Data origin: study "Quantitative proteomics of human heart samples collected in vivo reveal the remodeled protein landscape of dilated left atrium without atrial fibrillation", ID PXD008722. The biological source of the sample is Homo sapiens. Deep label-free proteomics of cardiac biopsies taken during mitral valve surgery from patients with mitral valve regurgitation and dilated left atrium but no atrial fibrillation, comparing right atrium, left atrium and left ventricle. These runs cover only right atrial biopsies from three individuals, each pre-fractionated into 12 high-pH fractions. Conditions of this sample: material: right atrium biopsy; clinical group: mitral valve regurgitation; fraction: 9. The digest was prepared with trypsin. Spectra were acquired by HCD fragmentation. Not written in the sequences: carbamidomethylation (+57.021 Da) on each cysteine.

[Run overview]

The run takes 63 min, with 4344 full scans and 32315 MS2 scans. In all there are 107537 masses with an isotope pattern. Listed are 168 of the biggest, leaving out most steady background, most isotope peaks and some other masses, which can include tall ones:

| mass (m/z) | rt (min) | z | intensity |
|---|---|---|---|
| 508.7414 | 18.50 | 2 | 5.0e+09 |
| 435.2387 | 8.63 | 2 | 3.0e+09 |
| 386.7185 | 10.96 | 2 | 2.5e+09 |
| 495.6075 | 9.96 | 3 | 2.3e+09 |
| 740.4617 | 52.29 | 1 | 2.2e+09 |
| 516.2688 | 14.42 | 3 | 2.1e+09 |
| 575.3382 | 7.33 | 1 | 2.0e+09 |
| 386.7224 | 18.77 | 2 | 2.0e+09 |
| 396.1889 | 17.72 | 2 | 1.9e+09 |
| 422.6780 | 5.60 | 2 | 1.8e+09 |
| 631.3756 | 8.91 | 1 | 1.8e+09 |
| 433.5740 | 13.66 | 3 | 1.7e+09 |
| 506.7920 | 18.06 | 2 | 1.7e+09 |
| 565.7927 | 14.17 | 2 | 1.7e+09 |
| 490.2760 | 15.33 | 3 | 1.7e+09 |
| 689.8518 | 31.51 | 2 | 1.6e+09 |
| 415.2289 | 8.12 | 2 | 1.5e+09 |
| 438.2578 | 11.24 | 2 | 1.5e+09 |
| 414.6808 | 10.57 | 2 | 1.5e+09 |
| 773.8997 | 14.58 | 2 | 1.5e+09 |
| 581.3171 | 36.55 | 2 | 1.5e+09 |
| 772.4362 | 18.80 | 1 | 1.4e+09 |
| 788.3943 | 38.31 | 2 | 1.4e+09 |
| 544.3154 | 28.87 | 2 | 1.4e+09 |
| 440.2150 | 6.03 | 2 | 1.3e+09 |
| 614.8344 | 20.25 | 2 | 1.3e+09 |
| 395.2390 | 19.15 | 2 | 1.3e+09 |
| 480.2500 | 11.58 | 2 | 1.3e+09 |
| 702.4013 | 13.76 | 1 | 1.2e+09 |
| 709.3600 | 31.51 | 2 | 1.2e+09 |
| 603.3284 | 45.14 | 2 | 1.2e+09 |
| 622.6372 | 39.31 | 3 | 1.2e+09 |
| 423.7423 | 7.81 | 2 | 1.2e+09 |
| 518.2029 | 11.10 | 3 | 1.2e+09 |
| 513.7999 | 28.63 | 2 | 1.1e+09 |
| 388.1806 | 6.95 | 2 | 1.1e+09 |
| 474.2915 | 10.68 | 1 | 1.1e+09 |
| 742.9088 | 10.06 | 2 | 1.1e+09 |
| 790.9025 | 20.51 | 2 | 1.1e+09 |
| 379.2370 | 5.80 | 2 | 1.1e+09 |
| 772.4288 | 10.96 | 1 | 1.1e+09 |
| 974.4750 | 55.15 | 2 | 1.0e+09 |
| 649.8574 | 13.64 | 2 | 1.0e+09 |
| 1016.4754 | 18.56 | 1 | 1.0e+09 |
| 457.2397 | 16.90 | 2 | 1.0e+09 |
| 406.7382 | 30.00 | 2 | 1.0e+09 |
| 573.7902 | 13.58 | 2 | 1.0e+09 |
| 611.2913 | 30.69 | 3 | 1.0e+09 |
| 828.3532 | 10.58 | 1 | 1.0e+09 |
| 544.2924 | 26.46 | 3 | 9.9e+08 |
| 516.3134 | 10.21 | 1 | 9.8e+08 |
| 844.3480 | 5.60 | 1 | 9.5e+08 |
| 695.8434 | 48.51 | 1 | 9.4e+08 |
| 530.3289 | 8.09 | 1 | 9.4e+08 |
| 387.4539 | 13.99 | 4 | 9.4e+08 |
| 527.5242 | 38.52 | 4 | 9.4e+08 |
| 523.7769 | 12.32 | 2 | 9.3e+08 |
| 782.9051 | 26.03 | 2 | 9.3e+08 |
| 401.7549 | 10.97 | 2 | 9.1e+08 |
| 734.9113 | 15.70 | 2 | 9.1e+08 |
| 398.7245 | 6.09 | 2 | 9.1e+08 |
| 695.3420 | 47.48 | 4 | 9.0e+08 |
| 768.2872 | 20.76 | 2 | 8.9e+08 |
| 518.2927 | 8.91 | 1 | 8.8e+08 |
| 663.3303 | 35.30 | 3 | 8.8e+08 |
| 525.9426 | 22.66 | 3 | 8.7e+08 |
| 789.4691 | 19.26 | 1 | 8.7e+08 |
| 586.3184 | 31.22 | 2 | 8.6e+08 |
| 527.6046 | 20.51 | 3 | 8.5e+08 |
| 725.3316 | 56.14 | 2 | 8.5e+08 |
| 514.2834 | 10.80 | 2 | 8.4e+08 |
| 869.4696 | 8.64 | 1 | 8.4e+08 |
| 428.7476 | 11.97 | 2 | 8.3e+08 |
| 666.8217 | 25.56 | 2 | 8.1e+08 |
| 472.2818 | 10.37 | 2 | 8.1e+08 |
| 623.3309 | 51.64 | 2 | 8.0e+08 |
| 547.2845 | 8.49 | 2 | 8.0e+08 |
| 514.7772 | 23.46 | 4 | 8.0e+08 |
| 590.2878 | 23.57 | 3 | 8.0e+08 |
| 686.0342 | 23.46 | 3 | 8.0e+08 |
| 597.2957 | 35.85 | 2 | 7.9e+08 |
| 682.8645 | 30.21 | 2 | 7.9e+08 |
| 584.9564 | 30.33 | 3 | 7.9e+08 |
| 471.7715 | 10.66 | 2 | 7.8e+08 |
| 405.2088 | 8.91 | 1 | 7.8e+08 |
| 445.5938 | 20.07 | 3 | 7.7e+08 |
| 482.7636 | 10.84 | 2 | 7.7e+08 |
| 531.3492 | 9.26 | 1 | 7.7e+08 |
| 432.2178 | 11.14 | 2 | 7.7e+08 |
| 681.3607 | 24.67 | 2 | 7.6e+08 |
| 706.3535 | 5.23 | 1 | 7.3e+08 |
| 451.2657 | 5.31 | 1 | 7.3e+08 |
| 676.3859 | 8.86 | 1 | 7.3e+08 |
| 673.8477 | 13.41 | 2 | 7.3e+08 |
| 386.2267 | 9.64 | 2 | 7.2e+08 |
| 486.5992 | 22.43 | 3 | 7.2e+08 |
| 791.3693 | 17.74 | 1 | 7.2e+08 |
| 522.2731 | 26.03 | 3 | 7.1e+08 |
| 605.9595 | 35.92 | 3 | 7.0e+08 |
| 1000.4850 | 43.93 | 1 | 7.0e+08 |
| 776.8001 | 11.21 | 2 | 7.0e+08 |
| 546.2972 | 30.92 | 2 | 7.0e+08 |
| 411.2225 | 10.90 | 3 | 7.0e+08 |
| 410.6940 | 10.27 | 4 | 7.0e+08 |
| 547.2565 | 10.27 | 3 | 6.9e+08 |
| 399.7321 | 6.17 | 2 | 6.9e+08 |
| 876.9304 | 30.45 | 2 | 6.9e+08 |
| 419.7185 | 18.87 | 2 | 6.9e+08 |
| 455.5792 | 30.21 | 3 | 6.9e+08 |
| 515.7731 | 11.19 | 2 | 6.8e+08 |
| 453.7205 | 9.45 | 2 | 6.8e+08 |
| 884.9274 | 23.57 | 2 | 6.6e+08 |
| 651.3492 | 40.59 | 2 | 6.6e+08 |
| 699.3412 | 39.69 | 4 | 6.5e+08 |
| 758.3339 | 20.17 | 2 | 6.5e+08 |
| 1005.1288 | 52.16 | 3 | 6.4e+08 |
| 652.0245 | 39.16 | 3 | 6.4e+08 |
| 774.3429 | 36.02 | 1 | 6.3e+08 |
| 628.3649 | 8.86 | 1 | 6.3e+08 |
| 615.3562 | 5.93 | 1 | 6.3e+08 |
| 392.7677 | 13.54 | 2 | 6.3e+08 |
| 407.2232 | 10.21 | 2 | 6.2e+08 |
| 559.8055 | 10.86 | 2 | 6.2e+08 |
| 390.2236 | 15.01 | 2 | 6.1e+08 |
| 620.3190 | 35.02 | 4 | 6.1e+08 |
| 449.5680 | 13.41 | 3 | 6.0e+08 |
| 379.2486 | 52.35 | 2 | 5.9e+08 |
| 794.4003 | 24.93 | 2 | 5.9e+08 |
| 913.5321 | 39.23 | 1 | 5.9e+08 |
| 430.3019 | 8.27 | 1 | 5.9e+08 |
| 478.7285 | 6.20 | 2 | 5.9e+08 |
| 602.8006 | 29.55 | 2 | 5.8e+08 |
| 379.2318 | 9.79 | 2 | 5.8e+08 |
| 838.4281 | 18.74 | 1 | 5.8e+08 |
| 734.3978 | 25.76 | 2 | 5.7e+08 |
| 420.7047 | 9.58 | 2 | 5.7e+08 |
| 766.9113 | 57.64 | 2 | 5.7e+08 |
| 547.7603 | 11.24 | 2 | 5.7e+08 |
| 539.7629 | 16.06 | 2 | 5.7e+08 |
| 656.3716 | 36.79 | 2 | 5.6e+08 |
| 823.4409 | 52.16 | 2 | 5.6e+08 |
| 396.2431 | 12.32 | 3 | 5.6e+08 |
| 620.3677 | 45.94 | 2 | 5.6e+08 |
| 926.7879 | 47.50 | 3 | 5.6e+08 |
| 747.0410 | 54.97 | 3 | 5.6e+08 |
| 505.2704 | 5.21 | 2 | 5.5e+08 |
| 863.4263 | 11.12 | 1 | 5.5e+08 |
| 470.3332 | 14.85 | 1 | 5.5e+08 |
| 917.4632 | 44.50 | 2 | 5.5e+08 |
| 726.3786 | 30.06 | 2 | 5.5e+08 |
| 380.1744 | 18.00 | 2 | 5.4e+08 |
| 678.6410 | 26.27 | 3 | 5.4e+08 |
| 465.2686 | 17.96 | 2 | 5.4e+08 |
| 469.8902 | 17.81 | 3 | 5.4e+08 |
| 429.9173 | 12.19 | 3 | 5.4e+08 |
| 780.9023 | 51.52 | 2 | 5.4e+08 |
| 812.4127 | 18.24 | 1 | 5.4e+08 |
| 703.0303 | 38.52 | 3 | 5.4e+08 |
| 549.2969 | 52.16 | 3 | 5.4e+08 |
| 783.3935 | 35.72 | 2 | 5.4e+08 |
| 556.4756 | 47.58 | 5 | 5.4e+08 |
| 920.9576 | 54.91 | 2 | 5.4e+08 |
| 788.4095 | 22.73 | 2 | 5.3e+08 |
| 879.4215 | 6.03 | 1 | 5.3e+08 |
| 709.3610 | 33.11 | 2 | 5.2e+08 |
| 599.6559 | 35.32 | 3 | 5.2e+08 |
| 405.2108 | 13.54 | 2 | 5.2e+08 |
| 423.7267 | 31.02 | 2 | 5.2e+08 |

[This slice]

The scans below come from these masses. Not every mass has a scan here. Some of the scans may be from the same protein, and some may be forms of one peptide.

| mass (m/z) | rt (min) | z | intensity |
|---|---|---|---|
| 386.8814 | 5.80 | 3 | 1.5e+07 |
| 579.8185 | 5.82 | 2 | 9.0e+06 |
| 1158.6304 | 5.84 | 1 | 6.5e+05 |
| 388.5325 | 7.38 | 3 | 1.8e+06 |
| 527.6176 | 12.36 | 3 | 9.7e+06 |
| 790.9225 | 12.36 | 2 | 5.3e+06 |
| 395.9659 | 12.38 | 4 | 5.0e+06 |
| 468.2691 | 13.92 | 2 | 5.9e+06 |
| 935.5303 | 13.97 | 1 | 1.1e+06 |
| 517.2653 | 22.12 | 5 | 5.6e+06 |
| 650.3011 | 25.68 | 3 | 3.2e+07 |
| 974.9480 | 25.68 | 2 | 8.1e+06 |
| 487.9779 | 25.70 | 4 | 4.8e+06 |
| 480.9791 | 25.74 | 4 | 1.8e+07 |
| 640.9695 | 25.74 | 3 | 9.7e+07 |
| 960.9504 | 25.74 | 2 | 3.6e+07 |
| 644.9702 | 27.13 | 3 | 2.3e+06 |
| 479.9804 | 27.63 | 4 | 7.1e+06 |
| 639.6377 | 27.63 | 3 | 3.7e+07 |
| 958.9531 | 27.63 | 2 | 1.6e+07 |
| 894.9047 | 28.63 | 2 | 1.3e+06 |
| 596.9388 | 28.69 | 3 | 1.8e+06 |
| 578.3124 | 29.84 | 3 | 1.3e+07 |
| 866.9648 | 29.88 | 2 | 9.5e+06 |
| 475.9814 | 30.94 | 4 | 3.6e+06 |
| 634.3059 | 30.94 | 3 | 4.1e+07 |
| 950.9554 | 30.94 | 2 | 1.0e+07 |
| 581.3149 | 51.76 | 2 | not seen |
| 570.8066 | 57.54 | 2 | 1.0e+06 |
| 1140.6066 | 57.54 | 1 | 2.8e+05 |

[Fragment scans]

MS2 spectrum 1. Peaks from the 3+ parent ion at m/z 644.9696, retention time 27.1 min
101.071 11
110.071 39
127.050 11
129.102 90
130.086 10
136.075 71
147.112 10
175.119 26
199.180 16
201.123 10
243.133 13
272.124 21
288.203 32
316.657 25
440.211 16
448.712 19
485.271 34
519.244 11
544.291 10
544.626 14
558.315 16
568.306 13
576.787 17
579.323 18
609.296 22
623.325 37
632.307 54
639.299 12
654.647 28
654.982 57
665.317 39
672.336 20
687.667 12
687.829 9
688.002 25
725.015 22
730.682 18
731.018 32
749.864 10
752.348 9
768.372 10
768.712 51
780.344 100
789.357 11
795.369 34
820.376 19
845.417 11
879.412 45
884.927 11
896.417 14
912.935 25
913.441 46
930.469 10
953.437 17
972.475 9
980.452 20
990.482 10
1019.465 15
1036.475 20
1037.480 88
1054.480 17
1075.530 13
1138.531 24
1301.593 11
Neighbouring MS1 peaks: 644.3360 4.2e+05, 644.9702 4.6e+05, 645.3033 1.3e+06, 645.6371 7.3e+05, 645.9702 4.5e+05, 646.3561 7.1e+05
Potential peptides:
  KGADIM[Oxidation]YTGTVDCW[Oxidation]RK, probability 75%
Protein: ADP/ATP translocase 1 (SLC25A4, P12235) (or a close relative), if the peptide is right
Identified fragments: 129.102 -> y1-H2O; 130.086 -> y1-NH3; 136.075 -> Imm-Y; 147.112 -> y1; 201.123 -> int. TV; 316.657 -> b6++; 440.211 -> y6++; 448.712 -> b8++; 485.271 -> b5; 519.244 -> y8++; 568.306 -> b6-CH4SO; 632.307 -> b6; 665.317 -> y4; 780.344 -> y5; 795.369 -> b7; 879.412 -> y6; 896.417 -> b8; 953.437 -> b9; 980.452 -> y7; 990.482 -> b10-CH4SO; 1019.465 -> y8-H2O; 1036.475 -> b10-H2O; 1037.480 -> y8; 1054.480 -> b10; 1138.531 -> y9; 1301.593 -> y10

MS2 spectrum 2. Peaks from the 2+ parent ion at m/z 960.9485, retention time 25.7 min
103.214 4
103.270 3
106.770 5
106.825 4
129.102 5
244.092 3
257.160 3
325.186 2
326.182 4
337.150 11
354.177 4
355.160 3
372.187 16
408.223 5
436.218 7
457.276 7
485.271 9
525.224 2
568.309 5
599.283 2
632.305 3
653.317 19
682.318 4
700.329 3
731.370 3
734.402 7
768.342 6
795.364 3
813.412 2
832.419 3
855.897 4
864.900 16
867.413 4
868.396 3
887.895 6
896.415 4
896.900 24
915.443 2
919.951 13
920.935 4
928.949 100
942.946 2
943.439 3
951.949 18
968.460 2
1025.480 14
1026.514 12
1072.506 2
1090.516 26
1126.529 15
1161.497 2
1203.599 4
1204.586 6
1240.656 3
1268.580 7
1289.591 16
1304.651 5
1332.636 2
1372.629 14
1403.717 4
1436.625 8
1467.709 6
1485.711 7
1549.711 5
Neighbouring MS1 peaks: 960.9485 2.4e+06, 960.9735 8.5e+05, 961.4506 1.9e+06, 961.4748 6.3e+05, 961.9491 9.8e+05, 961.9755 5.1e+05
Potential peptides:
  KGADIM[Oxidation]YTGTVDCW[Trp->Kynurenin]RK, probability 90%
Protein: ADP/ATP translocase 1 (SLC25A4, P12235) (or a close relative)
Identified fragments: 129.102 -> y1-H2O; 244.092 -> int. GAD; 257.160 -> b3; 354.177 -> b4-H2O; 355.160 -> b4-NH3; 372.187 -> b4; 457.276 -> a5; 485.271 -> b5; 568.309 -> b6-CH4SO; 632.305 -> b6; 653.317 -> y4; 731.370 -> b7-CH4SO; 768.342 -> y5; 795.364 -> b7; 832.419 -> b8-CH4SO; 864.900 -> y15-CH4SO++; 867.413 -> y6; 868.396 -> y14++; 887.895 -> b15++; 896.415 -> b8; 896.900 -> y15++; 928.949 -> parent-CH4SO++; 951.949 -> parent-H2O++; 968.460 -> y7; 1025.480 -> y8; 1126.529 -> y9; 1204.586 -> b12-CH4SO; 1268.580 -> b12; 1289.591 -> y10; 1372.629 -> y11-CH4SO; 1436.625 -> y11; 1485.711 -> y12-CH4SO; 1549.711 -> y12

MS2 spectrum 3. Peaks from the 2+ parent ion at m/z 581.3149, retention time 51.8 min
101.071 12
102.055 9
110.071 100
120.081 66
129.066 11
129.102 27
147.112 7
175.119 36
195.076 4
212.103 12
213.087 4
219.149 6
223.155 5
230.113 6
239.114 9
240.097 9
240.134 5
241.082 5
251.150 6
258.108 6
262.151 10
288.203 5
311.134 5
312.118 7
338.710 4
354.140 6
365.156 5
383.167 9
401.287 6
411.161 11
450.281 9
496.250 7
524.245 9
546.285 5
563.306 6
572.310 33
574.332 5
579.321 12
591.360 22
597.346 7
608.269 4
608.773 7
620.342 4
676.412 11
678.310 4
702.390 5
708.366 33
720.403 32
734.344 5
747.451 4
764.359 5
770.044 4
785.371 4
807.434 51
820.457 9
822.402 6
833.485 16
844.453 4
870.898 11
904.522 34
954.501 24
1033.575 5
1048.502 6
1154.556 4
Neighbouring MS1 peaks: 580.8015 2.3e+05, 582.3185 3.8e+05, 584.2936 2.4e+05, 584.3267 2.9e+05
Potential peptides:
  QEALEW[Trp->Kynurenin]LIR, probability 90%
Protein: Xaa-Pro aminopeptidase 1 (XPNPEP1, Q9NQW7)
Identified fragments: 101.071 -> a1; 102.055 -> Imm-E; 175.119 -> y1; 230.113 -> a2; 240.097 -> b2-H2O; 241.082 -> b2-NH3; 258.108 -> b2; 288.203 -> y2; 311.134 -> b3-H2O; 312.118 -> b3-NH3; 401.287 -> y3; 572.310 -> parent-H2O++; 574.332 -> y4-NH3; 591.360 -> y4; 702.390 -> y5-H2O; 720.403 -> y5; 833.485 -> y6; 904.522 -> y7; 1033.575 -> y8

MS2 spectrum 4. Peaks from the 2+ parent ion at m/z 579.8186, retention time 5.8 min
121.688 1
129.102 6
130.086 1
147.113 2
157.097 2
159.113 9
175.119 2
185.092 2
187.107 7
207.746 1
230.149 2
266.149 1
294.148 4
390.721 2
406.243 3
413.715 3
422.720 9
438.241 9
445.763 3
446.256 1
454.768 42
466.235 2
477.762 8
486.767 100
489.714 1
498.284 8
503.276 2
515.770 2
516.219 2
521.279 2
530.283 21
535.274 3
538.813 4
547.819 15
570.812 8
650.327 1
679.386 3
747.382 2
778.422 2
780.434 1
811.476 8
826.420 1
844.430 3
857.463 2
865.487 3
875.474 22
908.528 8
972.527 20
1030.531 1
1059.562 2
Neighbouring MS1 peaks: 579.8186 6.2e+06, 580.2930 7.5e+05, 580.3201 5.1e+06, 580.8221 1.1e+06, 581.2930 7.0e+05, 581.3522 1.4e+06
Potential peptides:
  VSPPKRAEM[Oxidation]K, probability 99%
Protein: NADH dehydrogenase [ubiquinone] iron-sulfur protein 2, mitochondrial (NDUFS2, O75306)
Identified fragments: 129.102 -> y1-H2O; 130.086 -> y1-NH3; 147.113 -> y1; 157.097 -> int. SP-CO; 159.113 -> a2; 185.092 -> int. SP; 187.107 -> b2; 230.149 -> y2-CH4SO; 266.149 -> b3-H2O; 294.148 -> y2; 406.243 -> y7-CH4SO++; 438.241 -> y7++; 454.768 -> y8-CH4SO++; 477.762 -> y8-H2O++; 486.767 -> y8++; 498.284 -> y9-CH4SO++; 521.279 -> y9-H2O++; 530.283 -> y9++; 547.819 -> parent-CH4SO++; 570.812 -> parent-H2O++; 650.327 -> y5; 679.386 -> int. PPKRAE; 778.422 -> y6; 811.476 -> y7-CH4SO; 857.463 -> y7-H2O; 865.487 -> b8; 875.474 -> y7; 908.528 -> y8-CH4SO; 972.527 -> y8; 1059.562 -> y9

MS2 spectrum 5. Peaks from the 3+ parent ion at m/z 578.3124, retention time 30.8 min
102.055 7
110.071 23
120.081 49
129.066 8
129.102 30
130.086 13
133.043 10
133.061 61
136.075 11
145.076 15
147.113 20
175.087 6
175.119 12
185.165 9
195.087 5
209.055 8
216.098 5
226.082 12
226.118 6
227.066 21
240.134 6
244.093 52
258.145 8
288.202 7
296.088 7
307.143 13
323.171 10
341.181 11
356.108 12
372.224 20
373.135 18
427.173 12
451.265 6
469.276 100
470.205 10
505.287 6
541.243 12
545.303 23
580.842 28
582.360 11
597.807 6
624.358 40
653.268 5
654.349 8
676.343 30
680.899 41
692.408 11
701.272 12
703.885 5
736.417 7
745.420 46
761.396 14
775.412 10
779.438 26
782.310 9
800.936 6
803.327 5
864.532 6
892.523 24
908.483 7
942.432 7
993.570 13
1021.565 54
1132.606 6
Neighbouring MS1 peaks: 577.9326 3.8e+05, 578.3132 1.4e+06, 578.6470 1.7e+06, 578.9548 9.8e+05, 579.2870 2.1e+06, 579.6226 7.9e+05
Potential peptides:
  DQELSPREPVLPPQK, probability 99%
Protein: NADH dehydrogenase [ubiquinone] 1 beta subcomplex subunit 6 (NDUFB6, O95139)
Identified fragments: 102.055 -> Imm-E; 129.102 -> y1-H2O; 130.086 -> y1-NH3; 147.113 -> y1; 216.098 -> a2; 226.082 -> b2-H2O; 226.118 -> int. PQ; 227.066 -> b2-NH3; 244.093 -> b2; 258.145 -> y2-NH3; 323.171 -> int. PPQ; 356.108 -> b3-NH3; 372.224 -> y3; 373.135 -> b3; 451.265 -> y4-H2O; 469.276 -> y4; 580.842 -> y10++; 582.360 -> y5; 624.358 -> y11++; 680.899 -> y12++; 692.408 -> int. PREPVL; 736.417 -> y13-H2O++; 745.420 -> y13++; 800.936 -> y14-NH3++

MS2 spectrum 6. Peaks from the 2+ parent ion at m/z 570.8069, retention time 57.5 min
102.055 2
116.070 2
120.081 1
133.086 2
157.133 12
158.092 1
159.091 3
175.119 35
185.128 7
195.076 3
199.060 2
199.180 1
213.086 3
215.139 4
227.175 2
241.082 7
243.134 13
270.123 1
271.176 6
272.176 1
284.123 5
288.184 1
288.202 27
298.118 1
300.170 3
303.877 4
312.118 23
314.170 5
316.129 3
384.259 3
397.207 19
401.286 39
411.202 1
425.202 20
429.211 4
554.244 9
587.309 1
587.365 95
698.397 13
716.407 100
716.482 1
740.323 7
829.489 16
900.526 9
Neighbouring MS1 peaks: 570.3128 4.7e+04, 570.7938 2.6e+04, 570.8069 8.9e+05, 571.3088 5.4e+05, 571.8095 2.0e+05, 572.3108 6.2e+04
Against scan 3, the neutral mass is about 21.02 Da lighter. Recurring here: that scan's y1, y2 and y3.
Potential peptides:
  [Gln->pyro-Glu]-QEALEWLIR, probability 99%
Protein: Xaa-Pro aminopeptidase 1 (XPNPEP1, Q9NQW7)
Identified fragments: 102.055 -> Imm-E; 157.133 -> int. AL-CO; 158.092 -> y1-NH3; 159.091 -> Imm-W; 175.119 -> y1; 185.128 -> int. AL; 199.180 -> int. LI-CO; 213.086 -> a2; 215.139 -> int. LE-CO; 227.175 -> int. LI; 241.082 -> b2; 243.134 -> int. LE; 271.176 -> y2-NH3; 272.176 -> int. WL-CO; 284.123 -> a3; 288.202 -> y2; 298.118 -> int. EW-H2O; 300.170 -> int. WL; 312.118 -> b3; 314.170 -> int. EAL; 316.129 -> int. EW; 384.259 -> y3-NH3; 397.207 -> a4; 401.286 -> y3; 411.202 -> int. LEW-H2O; 425.202 -> b4; 429.211 -> int. LEW; 554.244 -> b5; 587.365 -> y4; 698.397 -> y5-H2O; 716.407 -> y5; 740.323 -> b6; 829.489 -> y6; 900.526 -> y7

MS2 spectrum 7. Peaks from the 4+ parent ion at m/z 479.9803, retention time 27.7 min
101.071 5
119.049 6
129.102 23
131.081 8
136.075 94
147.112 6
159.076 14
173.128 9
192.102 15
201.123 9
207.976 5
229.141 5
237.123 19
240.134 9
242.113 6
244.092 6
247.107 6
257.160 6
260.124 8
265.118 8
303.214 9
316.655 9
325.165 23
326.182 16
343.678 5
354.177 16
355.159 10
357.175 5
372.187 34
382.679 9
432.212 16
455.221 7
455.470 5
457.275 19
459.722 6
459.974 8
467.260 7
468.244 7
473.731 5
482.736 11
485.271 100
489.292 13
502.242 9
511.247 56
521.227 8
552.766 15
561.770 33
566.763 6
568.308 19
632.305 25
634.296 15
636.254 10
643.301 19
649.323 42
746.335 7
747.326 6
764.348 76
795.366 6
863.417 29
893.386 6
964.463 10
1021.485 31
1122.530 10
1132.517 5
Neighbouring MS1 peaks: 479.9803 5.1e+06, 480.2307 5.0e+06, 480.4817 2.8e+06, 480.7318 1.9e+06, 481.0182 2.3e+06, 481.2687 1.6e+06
Relative to scan 2, the neutral mass is about 3.99 Da lighter. The peaks in common include that scan's b3, b4, b5, b6 and b7. Shifted by that mass: scan 2's y4 to 649.323, y5 to 764.348, y6 to 863.417, y7 to 964.463, y8 to 1021.485.
Potential peptides:
  KGADIM[Oxidation]YTGTVDCWRK, probability 99%
Protein: ADP/ATP translocase 1 (SLC25A4, P12235) (or a close relative)
Identified fragments: 129.102 -> y1-H2O; 131.081 -> int. TG-CO; 136.075 -> Imm-Y; 147.112 -> y1; 159.076 -> int. TG; 173.128 -> int. TV-CO; 201.123 -> int. TV; 237.123 -> int. YT-CO; 240.134 -> b3-NH3; 242.113 -> int. TGT-H2O; 244.092 -> int. GAD; 247.107 -> int. YT-H2O; 257.160 -> b3; 260.124 -> int. TGT; 265.118 -> int. YT; 303.214 -> y2; 316.655 -> b6++; 325.165 -> y4++; 354.177 -> b4-H2O; 355.159 -> b4-NH3; 357.175 -> int. GADI; 372.187 -> b4; 382.679 -> y5++; 432.212 -> y6++; 457.275 -> a5; 467.260 -> b5-H2O; 468.244 -> b5-NH3; 473.731 -> y7-H2O++; 482.736 -> y7++; 485.271 -> b5; 489.292 -> y3; 502.242 -> y8-H2O++; 511.247 -> y8++; 552.766 -> y9-H2O++; 561.770 -> y9++; 568.308 -> b6-CH4SO; 632.305 -> b6; 634.296 -> y10-H2O++; 643.301 -> y10++; 649.323 -> y4; 746.335 -> y5-H2O; 747.326 -> y5-NH3; 764.348 -> y5; 795.366 -> b7; 863.417 -> y6; 964.463 -> y7; 1021.485 -> y8; 1122.530 -> y9

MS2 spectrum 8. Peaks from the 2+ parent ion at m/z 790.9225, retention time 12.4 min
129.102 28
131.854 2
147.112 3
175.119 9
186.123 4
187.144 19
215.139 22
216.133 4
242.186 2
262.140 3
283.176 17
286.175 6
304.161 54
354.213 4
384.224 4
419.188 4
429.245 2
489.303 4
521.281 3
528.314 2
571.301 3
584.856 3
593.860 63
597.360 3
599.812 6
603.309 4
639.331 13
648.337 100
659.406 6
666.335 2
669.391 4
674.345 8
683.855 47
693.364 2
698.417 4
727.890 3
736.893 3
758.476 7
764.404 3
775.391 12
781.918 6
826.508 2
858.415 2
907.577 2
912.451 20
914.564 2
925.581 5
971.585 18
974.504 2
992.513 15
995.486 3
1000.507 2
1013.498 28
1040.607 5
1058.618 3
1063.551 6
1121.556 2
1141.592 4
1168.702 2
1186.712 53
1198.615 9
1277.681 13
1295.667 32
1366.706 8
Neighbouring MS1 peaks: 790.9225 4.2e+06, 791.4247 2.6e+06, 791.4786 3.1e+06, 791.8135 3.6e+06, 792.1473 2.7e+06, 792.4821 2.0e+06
Potential peptides:
  TIAPGKTHTAAIDER, probability 99%
Protein: Serine/threonine-protein kinase Nek9 (NEK9, Q8TD19)
Identified fragments: 175.119 -> y1; 186.123 -> int. GK; 187.144 -> a2; 215.139 -> b2; 283.176 -> int. PGK; 286.175 -> b3; 304.161 -> y2; 354.213 -> int. APGK; 384.224 -> int. PGKT; 419.188 -> y3; 521.281 -> int. PGKTH; 571.301 -> y10++; 599.812 -> y11++; 603.309 -> y5; 639.331 -> y12-H2O++; 648.337 -> y12++; 669.391 -> b7; 674.345 -> y6; 683.855 -> y13++; 775.391 -> y7; 781.918 -> parent-H2O++; 912.451 -> y8; 995.486 -> y9-H2O; 1013.498 -> y9; 1141.592 -> y10; 1198.615 -> y11; 1277.681 -> b13; 1295.667 -> y12; 1366.706 -> y13

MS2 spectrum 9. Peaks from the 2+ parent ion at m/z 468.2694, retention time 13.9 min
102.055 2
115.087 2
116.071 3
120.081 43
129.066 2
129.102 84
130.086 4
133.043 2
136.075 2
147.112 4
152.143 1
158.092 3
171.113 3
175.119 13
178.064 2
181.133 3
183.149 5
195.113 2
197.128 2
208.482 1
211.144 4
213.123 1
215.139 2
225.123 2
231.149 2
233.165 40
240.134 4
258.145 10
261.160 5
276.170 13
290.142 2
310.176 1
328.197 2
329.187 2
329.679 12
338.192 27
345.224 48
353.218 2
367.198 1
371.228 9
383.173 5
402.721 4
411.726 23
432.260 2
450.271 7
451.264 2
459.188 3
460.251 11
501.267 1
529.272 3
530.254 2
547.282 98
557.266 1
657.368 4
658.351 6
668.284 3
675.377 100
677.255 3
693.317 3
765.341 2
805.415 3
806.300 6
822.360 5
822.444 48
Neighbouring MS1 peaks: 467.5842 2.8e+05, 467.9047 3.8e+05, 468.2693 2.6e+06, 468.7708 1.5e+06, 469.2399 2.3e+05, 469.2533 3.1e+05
Potential peptides:
  IFKSDGLR, probability 99%
Protein: ADP/ATP translocase 1 (SLC25A4, P12235)
Identified fragments: 120.081 -> Imm-F; 158.092 -> y1-NH3; 171.113 -> int. GL; 175.119 -> y1; 233.165 -> a2; 261.160 -> b2; 276.170 -> int. FK; 328.197 -> y3-NH3; 329.187 -> y6-H2O++; 329.679 -> y6-NH3++; 338.192 -> y6++; 345.224 -> y3; 402.721 -> y7-H2O++; 411.726 -> y7++; 460.251 -> y4; 529.272 -> y5-H2O; 530.254 -> y5-NH3; 547.282 -> y5; 657.368 -> y6-H2O; 658.351 -> y6-NH3; 675.377 -> y6; 805.415 -> y7-NH3; 822.444 -> y7

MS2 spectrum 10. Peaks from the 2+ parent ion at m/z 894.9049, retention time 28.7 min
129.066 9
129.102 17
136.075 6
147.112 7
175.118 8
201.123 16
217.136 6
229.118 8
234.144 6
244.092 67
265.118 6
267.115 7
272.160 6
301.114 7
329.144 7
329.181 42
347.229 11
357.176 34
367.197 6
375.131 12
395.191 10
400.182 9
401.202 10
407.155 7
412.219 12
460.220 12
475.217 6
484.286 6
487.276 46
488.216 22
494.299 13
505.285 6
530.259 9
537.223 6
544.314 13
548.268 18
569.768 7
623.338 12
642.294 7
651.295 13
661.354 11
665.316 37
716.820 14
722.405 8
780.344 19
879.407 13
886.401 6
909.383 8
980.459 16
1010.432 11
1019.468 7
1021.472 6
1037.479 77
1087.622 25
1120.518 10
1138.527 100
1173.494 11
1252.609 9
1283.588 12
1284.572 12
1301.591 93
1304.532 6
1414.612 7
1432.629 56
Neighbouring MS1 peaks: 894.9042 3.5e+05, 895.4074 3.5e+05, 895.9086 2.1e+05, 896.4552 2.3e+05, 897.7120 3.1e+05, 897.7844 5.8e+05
Relative to scan 7, the neutral mass is about 128.10 Da lighter. The peaks in common include scan 7's y1. Shifted by that mass: that scan's b3 to 129.066 (b2 here), b4 to 244.092 (b3 here), b5 to 357.176 (b4 here).
Potential peptides:
  GADIMYTGTVDCW[Oxidation]RK, probability 75%
Protein: ADP/ATP translocase 1 (SLC25A4, P12235) (or a close relative), if the peptide is right
Identified fragments: 129.066 -> b2; 129.102 -> y1-H2O; 136.075 -> Imm-Y; 147.112 -> y1; 201.123 -> int. TV; 229.118 -> int. DI; 244.092 -> b3; 265.118 -> int. YT; 329.181 -> a4; 357.176 -> b4; 375.131 -> int. VDC; 460.220 -> a5; 487.276 -> y3-H2O; 488.216 -> b5; 505.285 -> y3; 569.768 -> y9++; 642.294 -> y10-H2O++; 651.295 -> y10++; 665.316 -> y4; 716.820 -> y11++; 780.344 -> y5; 879.407 -> y6; 980.459 -> y7; 1019.468 -> y8-H2O; 1037.479 -> y8; 1120.518 -> y9-H2O; 1138.527 -> y9; 1283.588 -> y10-H2O; 1284.572 -> y10-NH3; 1301.591 -> y10; 1414.612 -> y11-H2O; 1432.629 -> y11

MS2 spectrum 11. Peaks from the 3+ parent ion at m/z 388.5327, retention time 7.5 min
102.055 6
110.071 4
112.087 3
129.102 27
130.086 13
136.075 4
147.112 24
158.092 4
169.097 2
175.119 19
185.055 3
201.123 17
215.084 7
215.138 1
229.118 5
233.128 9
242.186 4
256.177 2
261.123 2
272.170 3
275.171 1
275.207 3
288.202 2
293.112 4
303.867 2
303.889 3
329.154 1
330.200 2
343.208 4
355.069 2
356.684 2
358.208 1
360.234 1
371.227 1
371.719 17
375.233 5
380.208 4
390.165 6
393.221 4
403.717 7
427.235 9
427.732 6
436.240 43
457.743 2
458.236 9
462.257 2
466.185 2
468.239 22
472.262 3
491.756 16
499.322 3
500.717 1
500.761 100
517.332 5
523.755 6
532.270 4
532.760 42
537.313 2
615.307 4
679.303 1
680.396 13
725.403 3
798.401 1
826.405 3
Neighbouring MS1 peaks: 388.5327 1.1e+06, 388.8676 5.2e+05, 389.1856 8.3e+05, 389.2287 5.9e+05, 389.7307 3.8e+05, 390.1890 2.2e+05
Potential peptides:
  VEEM[Oxidation]RQSLR, probability 99%
Protein: NADH dehydrogenase [ubiquinone] iron-sulfur protein 2, mitochondrial (NDUFS2, O75306)
Identified fragments: 102.055 -> Imm-E; 112.087 -> Imm-R-NH3; 158.092 -> y1-NH3; 175.119 -> y1; 201.123 -> a2; 229.118 -> b2; 288.202 -> y2; 330.200 -> y5++; 358.208 -> y3-NH3; 371.719 -> y6-CH4SO++; 375.233 -> y3; 403.717 -> y6++; 436.240 -> y7-CH4SO++; 468.239 -> y7++; 500.761 -> y8-CH4SO++; 523.755 -> y8-H2O++; 532.760 -> y8++

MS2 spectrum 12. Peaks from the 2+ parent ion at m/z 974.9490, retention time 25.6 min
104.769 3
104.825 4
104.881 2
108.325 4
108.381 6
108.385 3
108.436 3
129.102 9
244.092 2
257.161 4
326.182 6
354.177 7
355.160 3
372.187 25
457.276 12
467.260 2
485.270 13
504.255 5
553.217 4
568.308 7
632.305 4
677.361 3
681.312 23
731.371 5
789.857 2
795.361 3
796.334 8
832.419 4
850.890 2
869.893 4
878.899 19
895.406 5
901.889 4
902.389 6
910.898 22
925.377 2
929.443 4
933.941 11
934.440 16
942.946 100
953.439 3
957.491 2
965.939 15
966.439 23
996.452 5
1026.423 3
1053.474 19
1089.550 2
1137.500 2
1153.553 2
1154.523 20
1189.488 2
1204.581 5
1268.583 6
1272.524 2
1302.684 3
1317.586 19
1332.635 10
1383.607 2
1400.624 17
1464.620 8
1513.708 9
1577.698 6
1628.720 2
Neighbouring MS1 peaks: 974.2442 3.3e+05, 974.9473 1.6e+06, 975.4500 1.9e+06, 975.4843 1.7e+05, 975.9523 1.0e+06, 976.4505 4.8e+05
Relative to scan 7, the neutral mass is about 31.99 Da heavier. Recurring here: that scan's b3, b4, b5, b6 and b7. Moved by the same mass: scan 7's y4 to 681.312, y5 to 796.334, y6 to 895.406, y7 to 996.452, y8 to 1053.474.
Potential peptides:
  KGADIM[Oxidation]YTGTVDCW[Dioxidation]RK, probability 90%
Protein: ADP/ATP translocase 1 (SLC25A4, P12235) (or a close relative)
Identified fragments: 129.102 -> y1-H2O; 244.092 -> int. GAD; 257.161 -> b3; 354.177 -> b4-H2O; 355.160 -> b4-NH3; 372.187 -> b4; 457.276 -> a5; 467.260 -> b5-H2O; 485.270 -> b5; 504.255 -> y3-NH3; 568.308 -> b6-CH4SO; 632.305 -> b6; 681.312 -> y4; 731.371 -> b7-CH4SO; 795.361 -> b7; 796.334 -> y5; 832.419 -> b8-CH4SO; 878.899 -> y15-CH4SO++; 895.406 -> y6; 901.889 -> b15++; 902.389 -> y15-NH3++; 910.898 -> y15++; 942.946 -> parent-CH4SO++; 953.439 -> b9; 965.939 -> parent-H2O++; 966.439 -> parent-NH3++; 996.452 -> y7; 1053.474 -> y8; 1089.550 -> b11-CH4SO; 1137.500 -> y9-NH3; 1153.553 -> b11; 1154.523 -> y9; 1204.581 -> b12-CH4SO; 1268.583 -> b12; 1317.586 -> y10; 1400.624 -> y11-CH4SO; 1464.620 -> y11; 1513.708 -> y12-CH4SO; 1577.698 -> y12

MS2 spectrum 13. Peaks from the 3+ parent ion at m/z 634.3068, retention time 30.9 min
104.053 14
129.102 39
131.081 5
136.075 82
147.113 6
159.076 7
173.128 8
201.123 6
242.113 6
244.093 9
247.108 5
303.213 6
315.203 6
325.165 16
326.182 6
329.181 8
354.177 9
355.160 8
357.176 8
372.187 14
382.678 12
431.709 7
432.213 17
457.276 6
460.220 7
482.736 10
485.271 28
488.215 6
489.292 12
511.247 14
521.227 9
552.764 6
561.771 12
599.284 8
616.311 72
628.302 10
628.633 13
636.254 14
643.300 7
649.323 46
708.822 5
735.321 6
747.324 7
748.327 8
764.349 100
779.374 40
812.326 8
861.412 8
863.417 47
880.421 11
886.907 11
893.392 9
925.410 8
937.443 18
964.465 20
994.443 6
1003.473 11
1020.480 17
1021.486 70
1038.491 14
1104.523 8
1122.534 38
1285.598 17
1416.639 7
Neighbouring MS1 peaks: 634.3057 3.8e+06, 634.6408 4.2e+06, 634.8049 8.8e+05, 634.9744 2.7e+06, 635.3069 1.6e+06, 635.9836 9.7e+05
Relative to scan 7, the neutral mass is about 15.99 Da lighter. The peaks in common include scan 7's y6++, y7, y7++, y8, y8++, y9, y9++ and y10++. Moved by the same mass: scan 7's b6 to 616.311, b7 to 779.374.
Potential peptides:
  KGADIMYTGTVDCWRK, probability 99%
Protein: ADP/ATP translocase 1 (SLC25A4, P12235) (or a close relative)
Identified fragments: 104.053 -> Imm-M; 129.102 -> y1-H2O; 131.081 -> int. TG-CO; 136.075 -> Imm-Y; 147.113 -> y1; 159.076 -> int. TG; 173.128 -> int. TV-CO; 201.123 -> int. TV; 244.093 -> int. GAD; 303.213 -> y2; 325.165 -> y4++; 354.177 -> b4-H2O; 355.160 -> b4-NH3; 357.176 -> int. GADI; 372.187 -> b4; 382.678 -> y5++; 431.709 -> b8-H2O++; 432.213 -> y6++; 457.276 -> a5; 460.220 -> b9-H2O++; 482.736 -> y7++; 485.271 -> b5; 489.292 -> y3; 511.247 -> y8++; 552.764 -> y9-H2O++; 561.771 -> y9++; 599.284 -> b6-NH3; 616.311 -> b6; 628.302 -> parent-H2O+++; 628.633 -> parent-NH3+++; 643.300 -> y10++; 649.323 -> y4; 708.822 -> y11++; 747.324 -> y5-NH3; 764.349 -> y5; 779.374 -> b7; 863.417 -> y6; 880.421 -> b8; 886.907 -> y15++; 937.443 -> b9; 964.465 -> y7; 1003.473 -> y8-H2O; 1020.480 -> b10-H2O; 1021.486 -> y8; 1038.491 -> b10; 1104.523 -> y9-H2O; 1122.534 -> y9; 1285.598 -> y10; 1416.639 -> y11

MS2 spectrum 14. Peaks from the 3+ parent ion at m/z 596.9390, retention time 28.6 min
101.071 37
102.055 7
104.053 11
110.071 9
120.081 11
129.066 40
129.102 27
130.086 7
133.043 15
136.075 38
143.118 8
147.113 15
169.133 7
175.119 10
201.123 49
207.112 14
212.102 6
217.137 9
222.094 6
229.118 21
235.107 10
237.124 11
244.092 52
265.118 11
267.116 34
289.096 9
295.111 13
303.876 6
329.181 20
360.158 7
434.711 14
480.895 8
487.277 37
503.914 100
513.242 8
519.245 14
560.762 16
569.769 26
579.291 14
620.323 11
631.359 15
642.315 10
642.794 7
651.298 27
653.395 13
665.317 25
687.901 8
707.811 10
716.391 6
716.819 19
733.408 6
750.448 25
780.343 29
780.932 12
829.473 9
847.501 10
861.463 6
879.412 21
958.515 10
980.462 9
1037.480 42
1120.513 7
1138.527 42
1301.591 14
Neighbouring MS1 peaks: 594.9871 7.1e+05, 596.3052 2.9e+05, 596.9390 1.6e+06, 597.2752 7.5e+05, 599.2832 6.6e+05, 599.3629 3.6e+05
Compared with scan 7, this peptide measures about 128.10 Da lighter. Shared peaks include scan 7's y1. Shifted by that mass: scan 7's b3 to 129.066 (b2 here), b4 to 244.092 (b3 here).
Potential peptides:
  GADIMYTGTVDCW[Oxidation]RK, probability 75%
Protein: ADP/ATP translocase 1 (SLC25A4, P12235) (or a close relative), if the peptide is right
Identified fragments: 101.071 -> a2; 104.053 -> Imm-M; 129.066 -> b2; 129.102 -> y1-H2O; 130.086 -> y1-NH3; 133.043 -> Imm-C(cam); 136.075 -> Imm-Y; 147.113 -> y1; 201.123 -> int. TV; 229.118 -> int. DI; 237.124 -> int. YT-CO; 244.092 -> b3; 265.118 -> int. YT; 267.116 -> int. MY-CO; 295.111 -> int. MY; 360.158 -> int. DIM; 487.277 -> y3-H2O; 519.245 -> y8++; 560.762 -> y9-H2O++; 569.769 -> y9++; 651.298 -> y10++; 665.317 -> y4; 707.811 -> y11-H2O++; 716.819 -> y11++; 780.343 -> y5; 879.412 -> y6; 980.462 -> y7; 1037.480 -> y8; 1120.513 -> y9-H2O; 1138.527 -> y9; 1301.591 -> y10

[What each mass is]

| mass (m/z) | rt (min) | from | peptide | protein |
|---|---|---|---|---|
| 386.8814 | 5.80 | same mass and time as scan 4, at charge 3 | VSPPKRAEM[Oxidation]K | NDUFS2 |
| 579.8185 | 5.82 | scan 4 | VSPPKRAEM[Oxidation]K | NDUFS2 |
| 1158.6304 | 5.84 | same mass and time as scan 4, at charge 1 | VSPPKRAEM[Oxidation]K | NDUFS2 |
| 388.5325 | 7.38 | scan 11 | VEEM[Oxidation]RQSLR | NDUFS2 |
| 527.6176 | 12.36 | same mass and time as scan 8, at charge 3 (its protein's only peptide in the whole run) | TIAPGKTHTAAIDER | NEK9 (rests on one peptide) |
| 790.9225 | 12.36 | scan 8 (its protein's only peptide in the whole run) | TIAPGKTHTAAIDER | NEK9 (rests on one peptide) |
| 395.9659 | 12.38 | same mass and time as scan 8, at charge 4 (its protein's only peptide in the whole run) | TIAPGKTHTAAIDER | NEK9 (rests on one peptide) |
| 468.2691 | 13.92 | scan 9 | IFKSDGLR | SLC25A4 |
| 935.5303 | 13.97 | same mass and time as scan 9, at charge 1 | IFKSDGLR | SLC25A4 |
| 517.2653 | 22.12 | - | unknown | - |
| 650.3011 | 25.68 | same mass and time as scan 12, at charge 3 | KGADIM[Oxidation]YTGTVDCW[Dioxidation]RK | SLC25A4 (or a close relative) |
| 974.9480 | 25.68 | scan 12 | KGADIM[Oxidation]YTGTVDCW[Dioxidation]RK | SLC25A4 (or a close relative) |
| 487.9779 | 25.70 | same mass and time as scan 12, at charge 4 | KGADIM[Oxidation]YTGTVDCW[Dioxidation]RK | SLC25A4 (or a close relative) |
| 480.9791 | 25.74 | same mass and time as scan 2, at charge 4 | KGADIM[Oxidation]YTGTVDCW[Trp->Kynurenin]RK | SLC25A4 (or a close relative) |
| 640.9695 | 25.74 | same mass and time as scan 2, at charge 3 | KGADIM[Oxidation]YTGTVDCW[Trp->Kynurenin]RK | SLC25A4 (or a close relative) |
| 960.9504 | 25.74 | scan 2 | KGADIM[Oxidation]YTGTVDCW[Trp->Kynurenin]RK | SLC25A4 (or a close relative) |
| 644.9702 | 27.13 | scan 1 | KGADIM[Oxidation]YTGTVDCW[Oxidation]RK (uncertain) | SLC25A4 (or a close relative), if the peptide is right |
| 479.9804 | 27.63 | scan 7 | KGADIM[Oxidation]YTGTVDCWRK | SLC25A4 (or a close relative) |
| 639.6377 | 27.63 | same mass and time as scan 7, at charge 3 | KGADIM[Oxidation]YTGTVDCWRK | SLC25A4 (or a close relative) |
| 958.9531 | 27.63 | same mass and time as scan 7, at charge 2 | KGADIM[Oxidation]YTGTVDCWRK | SLC25A4 (or a close relative) |
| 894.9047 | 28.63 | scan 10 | GADIMYTGTVDCW[Oxidation]RK (uncertain) | SLC25A4 (or a close relative), if the peptide is right |
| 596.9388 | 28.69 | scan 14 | GADIMYTGTVDCW[Oxidation]RK (uncertain) | SLC25A4 (or a close relative), if the peptide is right |
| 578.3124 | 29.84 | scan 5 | DQELSPREPVLPPQK | NDUFB6 |
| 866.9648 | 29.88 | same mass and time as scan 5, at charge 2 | DQELSPREPVLPPQK | NDUFB6 |
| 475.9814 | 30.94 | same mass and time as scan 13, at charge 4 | KGADIMYTGTVDCWRK | SLC25A4 (or a close relative) |
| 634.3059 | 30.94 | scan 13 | KGADIMYTGTVDCWRK | SLC25A4 (or a close relative) |
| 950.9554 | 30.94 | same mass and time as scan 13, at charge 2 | KGADIMYTGTVDCWRK | SLC25A4 (or a close relative) |
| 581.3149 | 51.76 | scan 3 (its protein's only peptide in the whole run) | QEALEW[Trp->Kynurenin]LIR | XPNPEP1 (rests on one peptide) |
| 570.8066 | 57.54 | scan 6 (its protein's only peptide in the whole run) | [Gln->pyro-Glu]-QEALEWLIR | XPNPEP1 (rests on one peptide) |
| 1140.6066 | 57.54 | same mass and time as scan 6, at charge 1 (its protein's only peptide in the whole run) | [Gln->pyro-Glu]-QEALEWLIR | XPNPEP1 (rests on one peptide) |

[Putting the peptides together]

- Scans 2, 7, 9, 12 and 13: 2 peptides of ADP/ATP translocase 1 (SLC25A4, P12235). These scans cover residues 164-171 and 245-260 of its 298 residues. 1 of the peptides could also come from a close relative. Scans 1, 10 and 14 may belong here too.
- Scans 4 and 11: 2 peptides of NADH dehydrogenase [ubiquinone] iron-sulfur protein 2, mitochondrial (NDUFS2, O75306). These scans cover residues 334-342 and 363-372 of its 463 residues.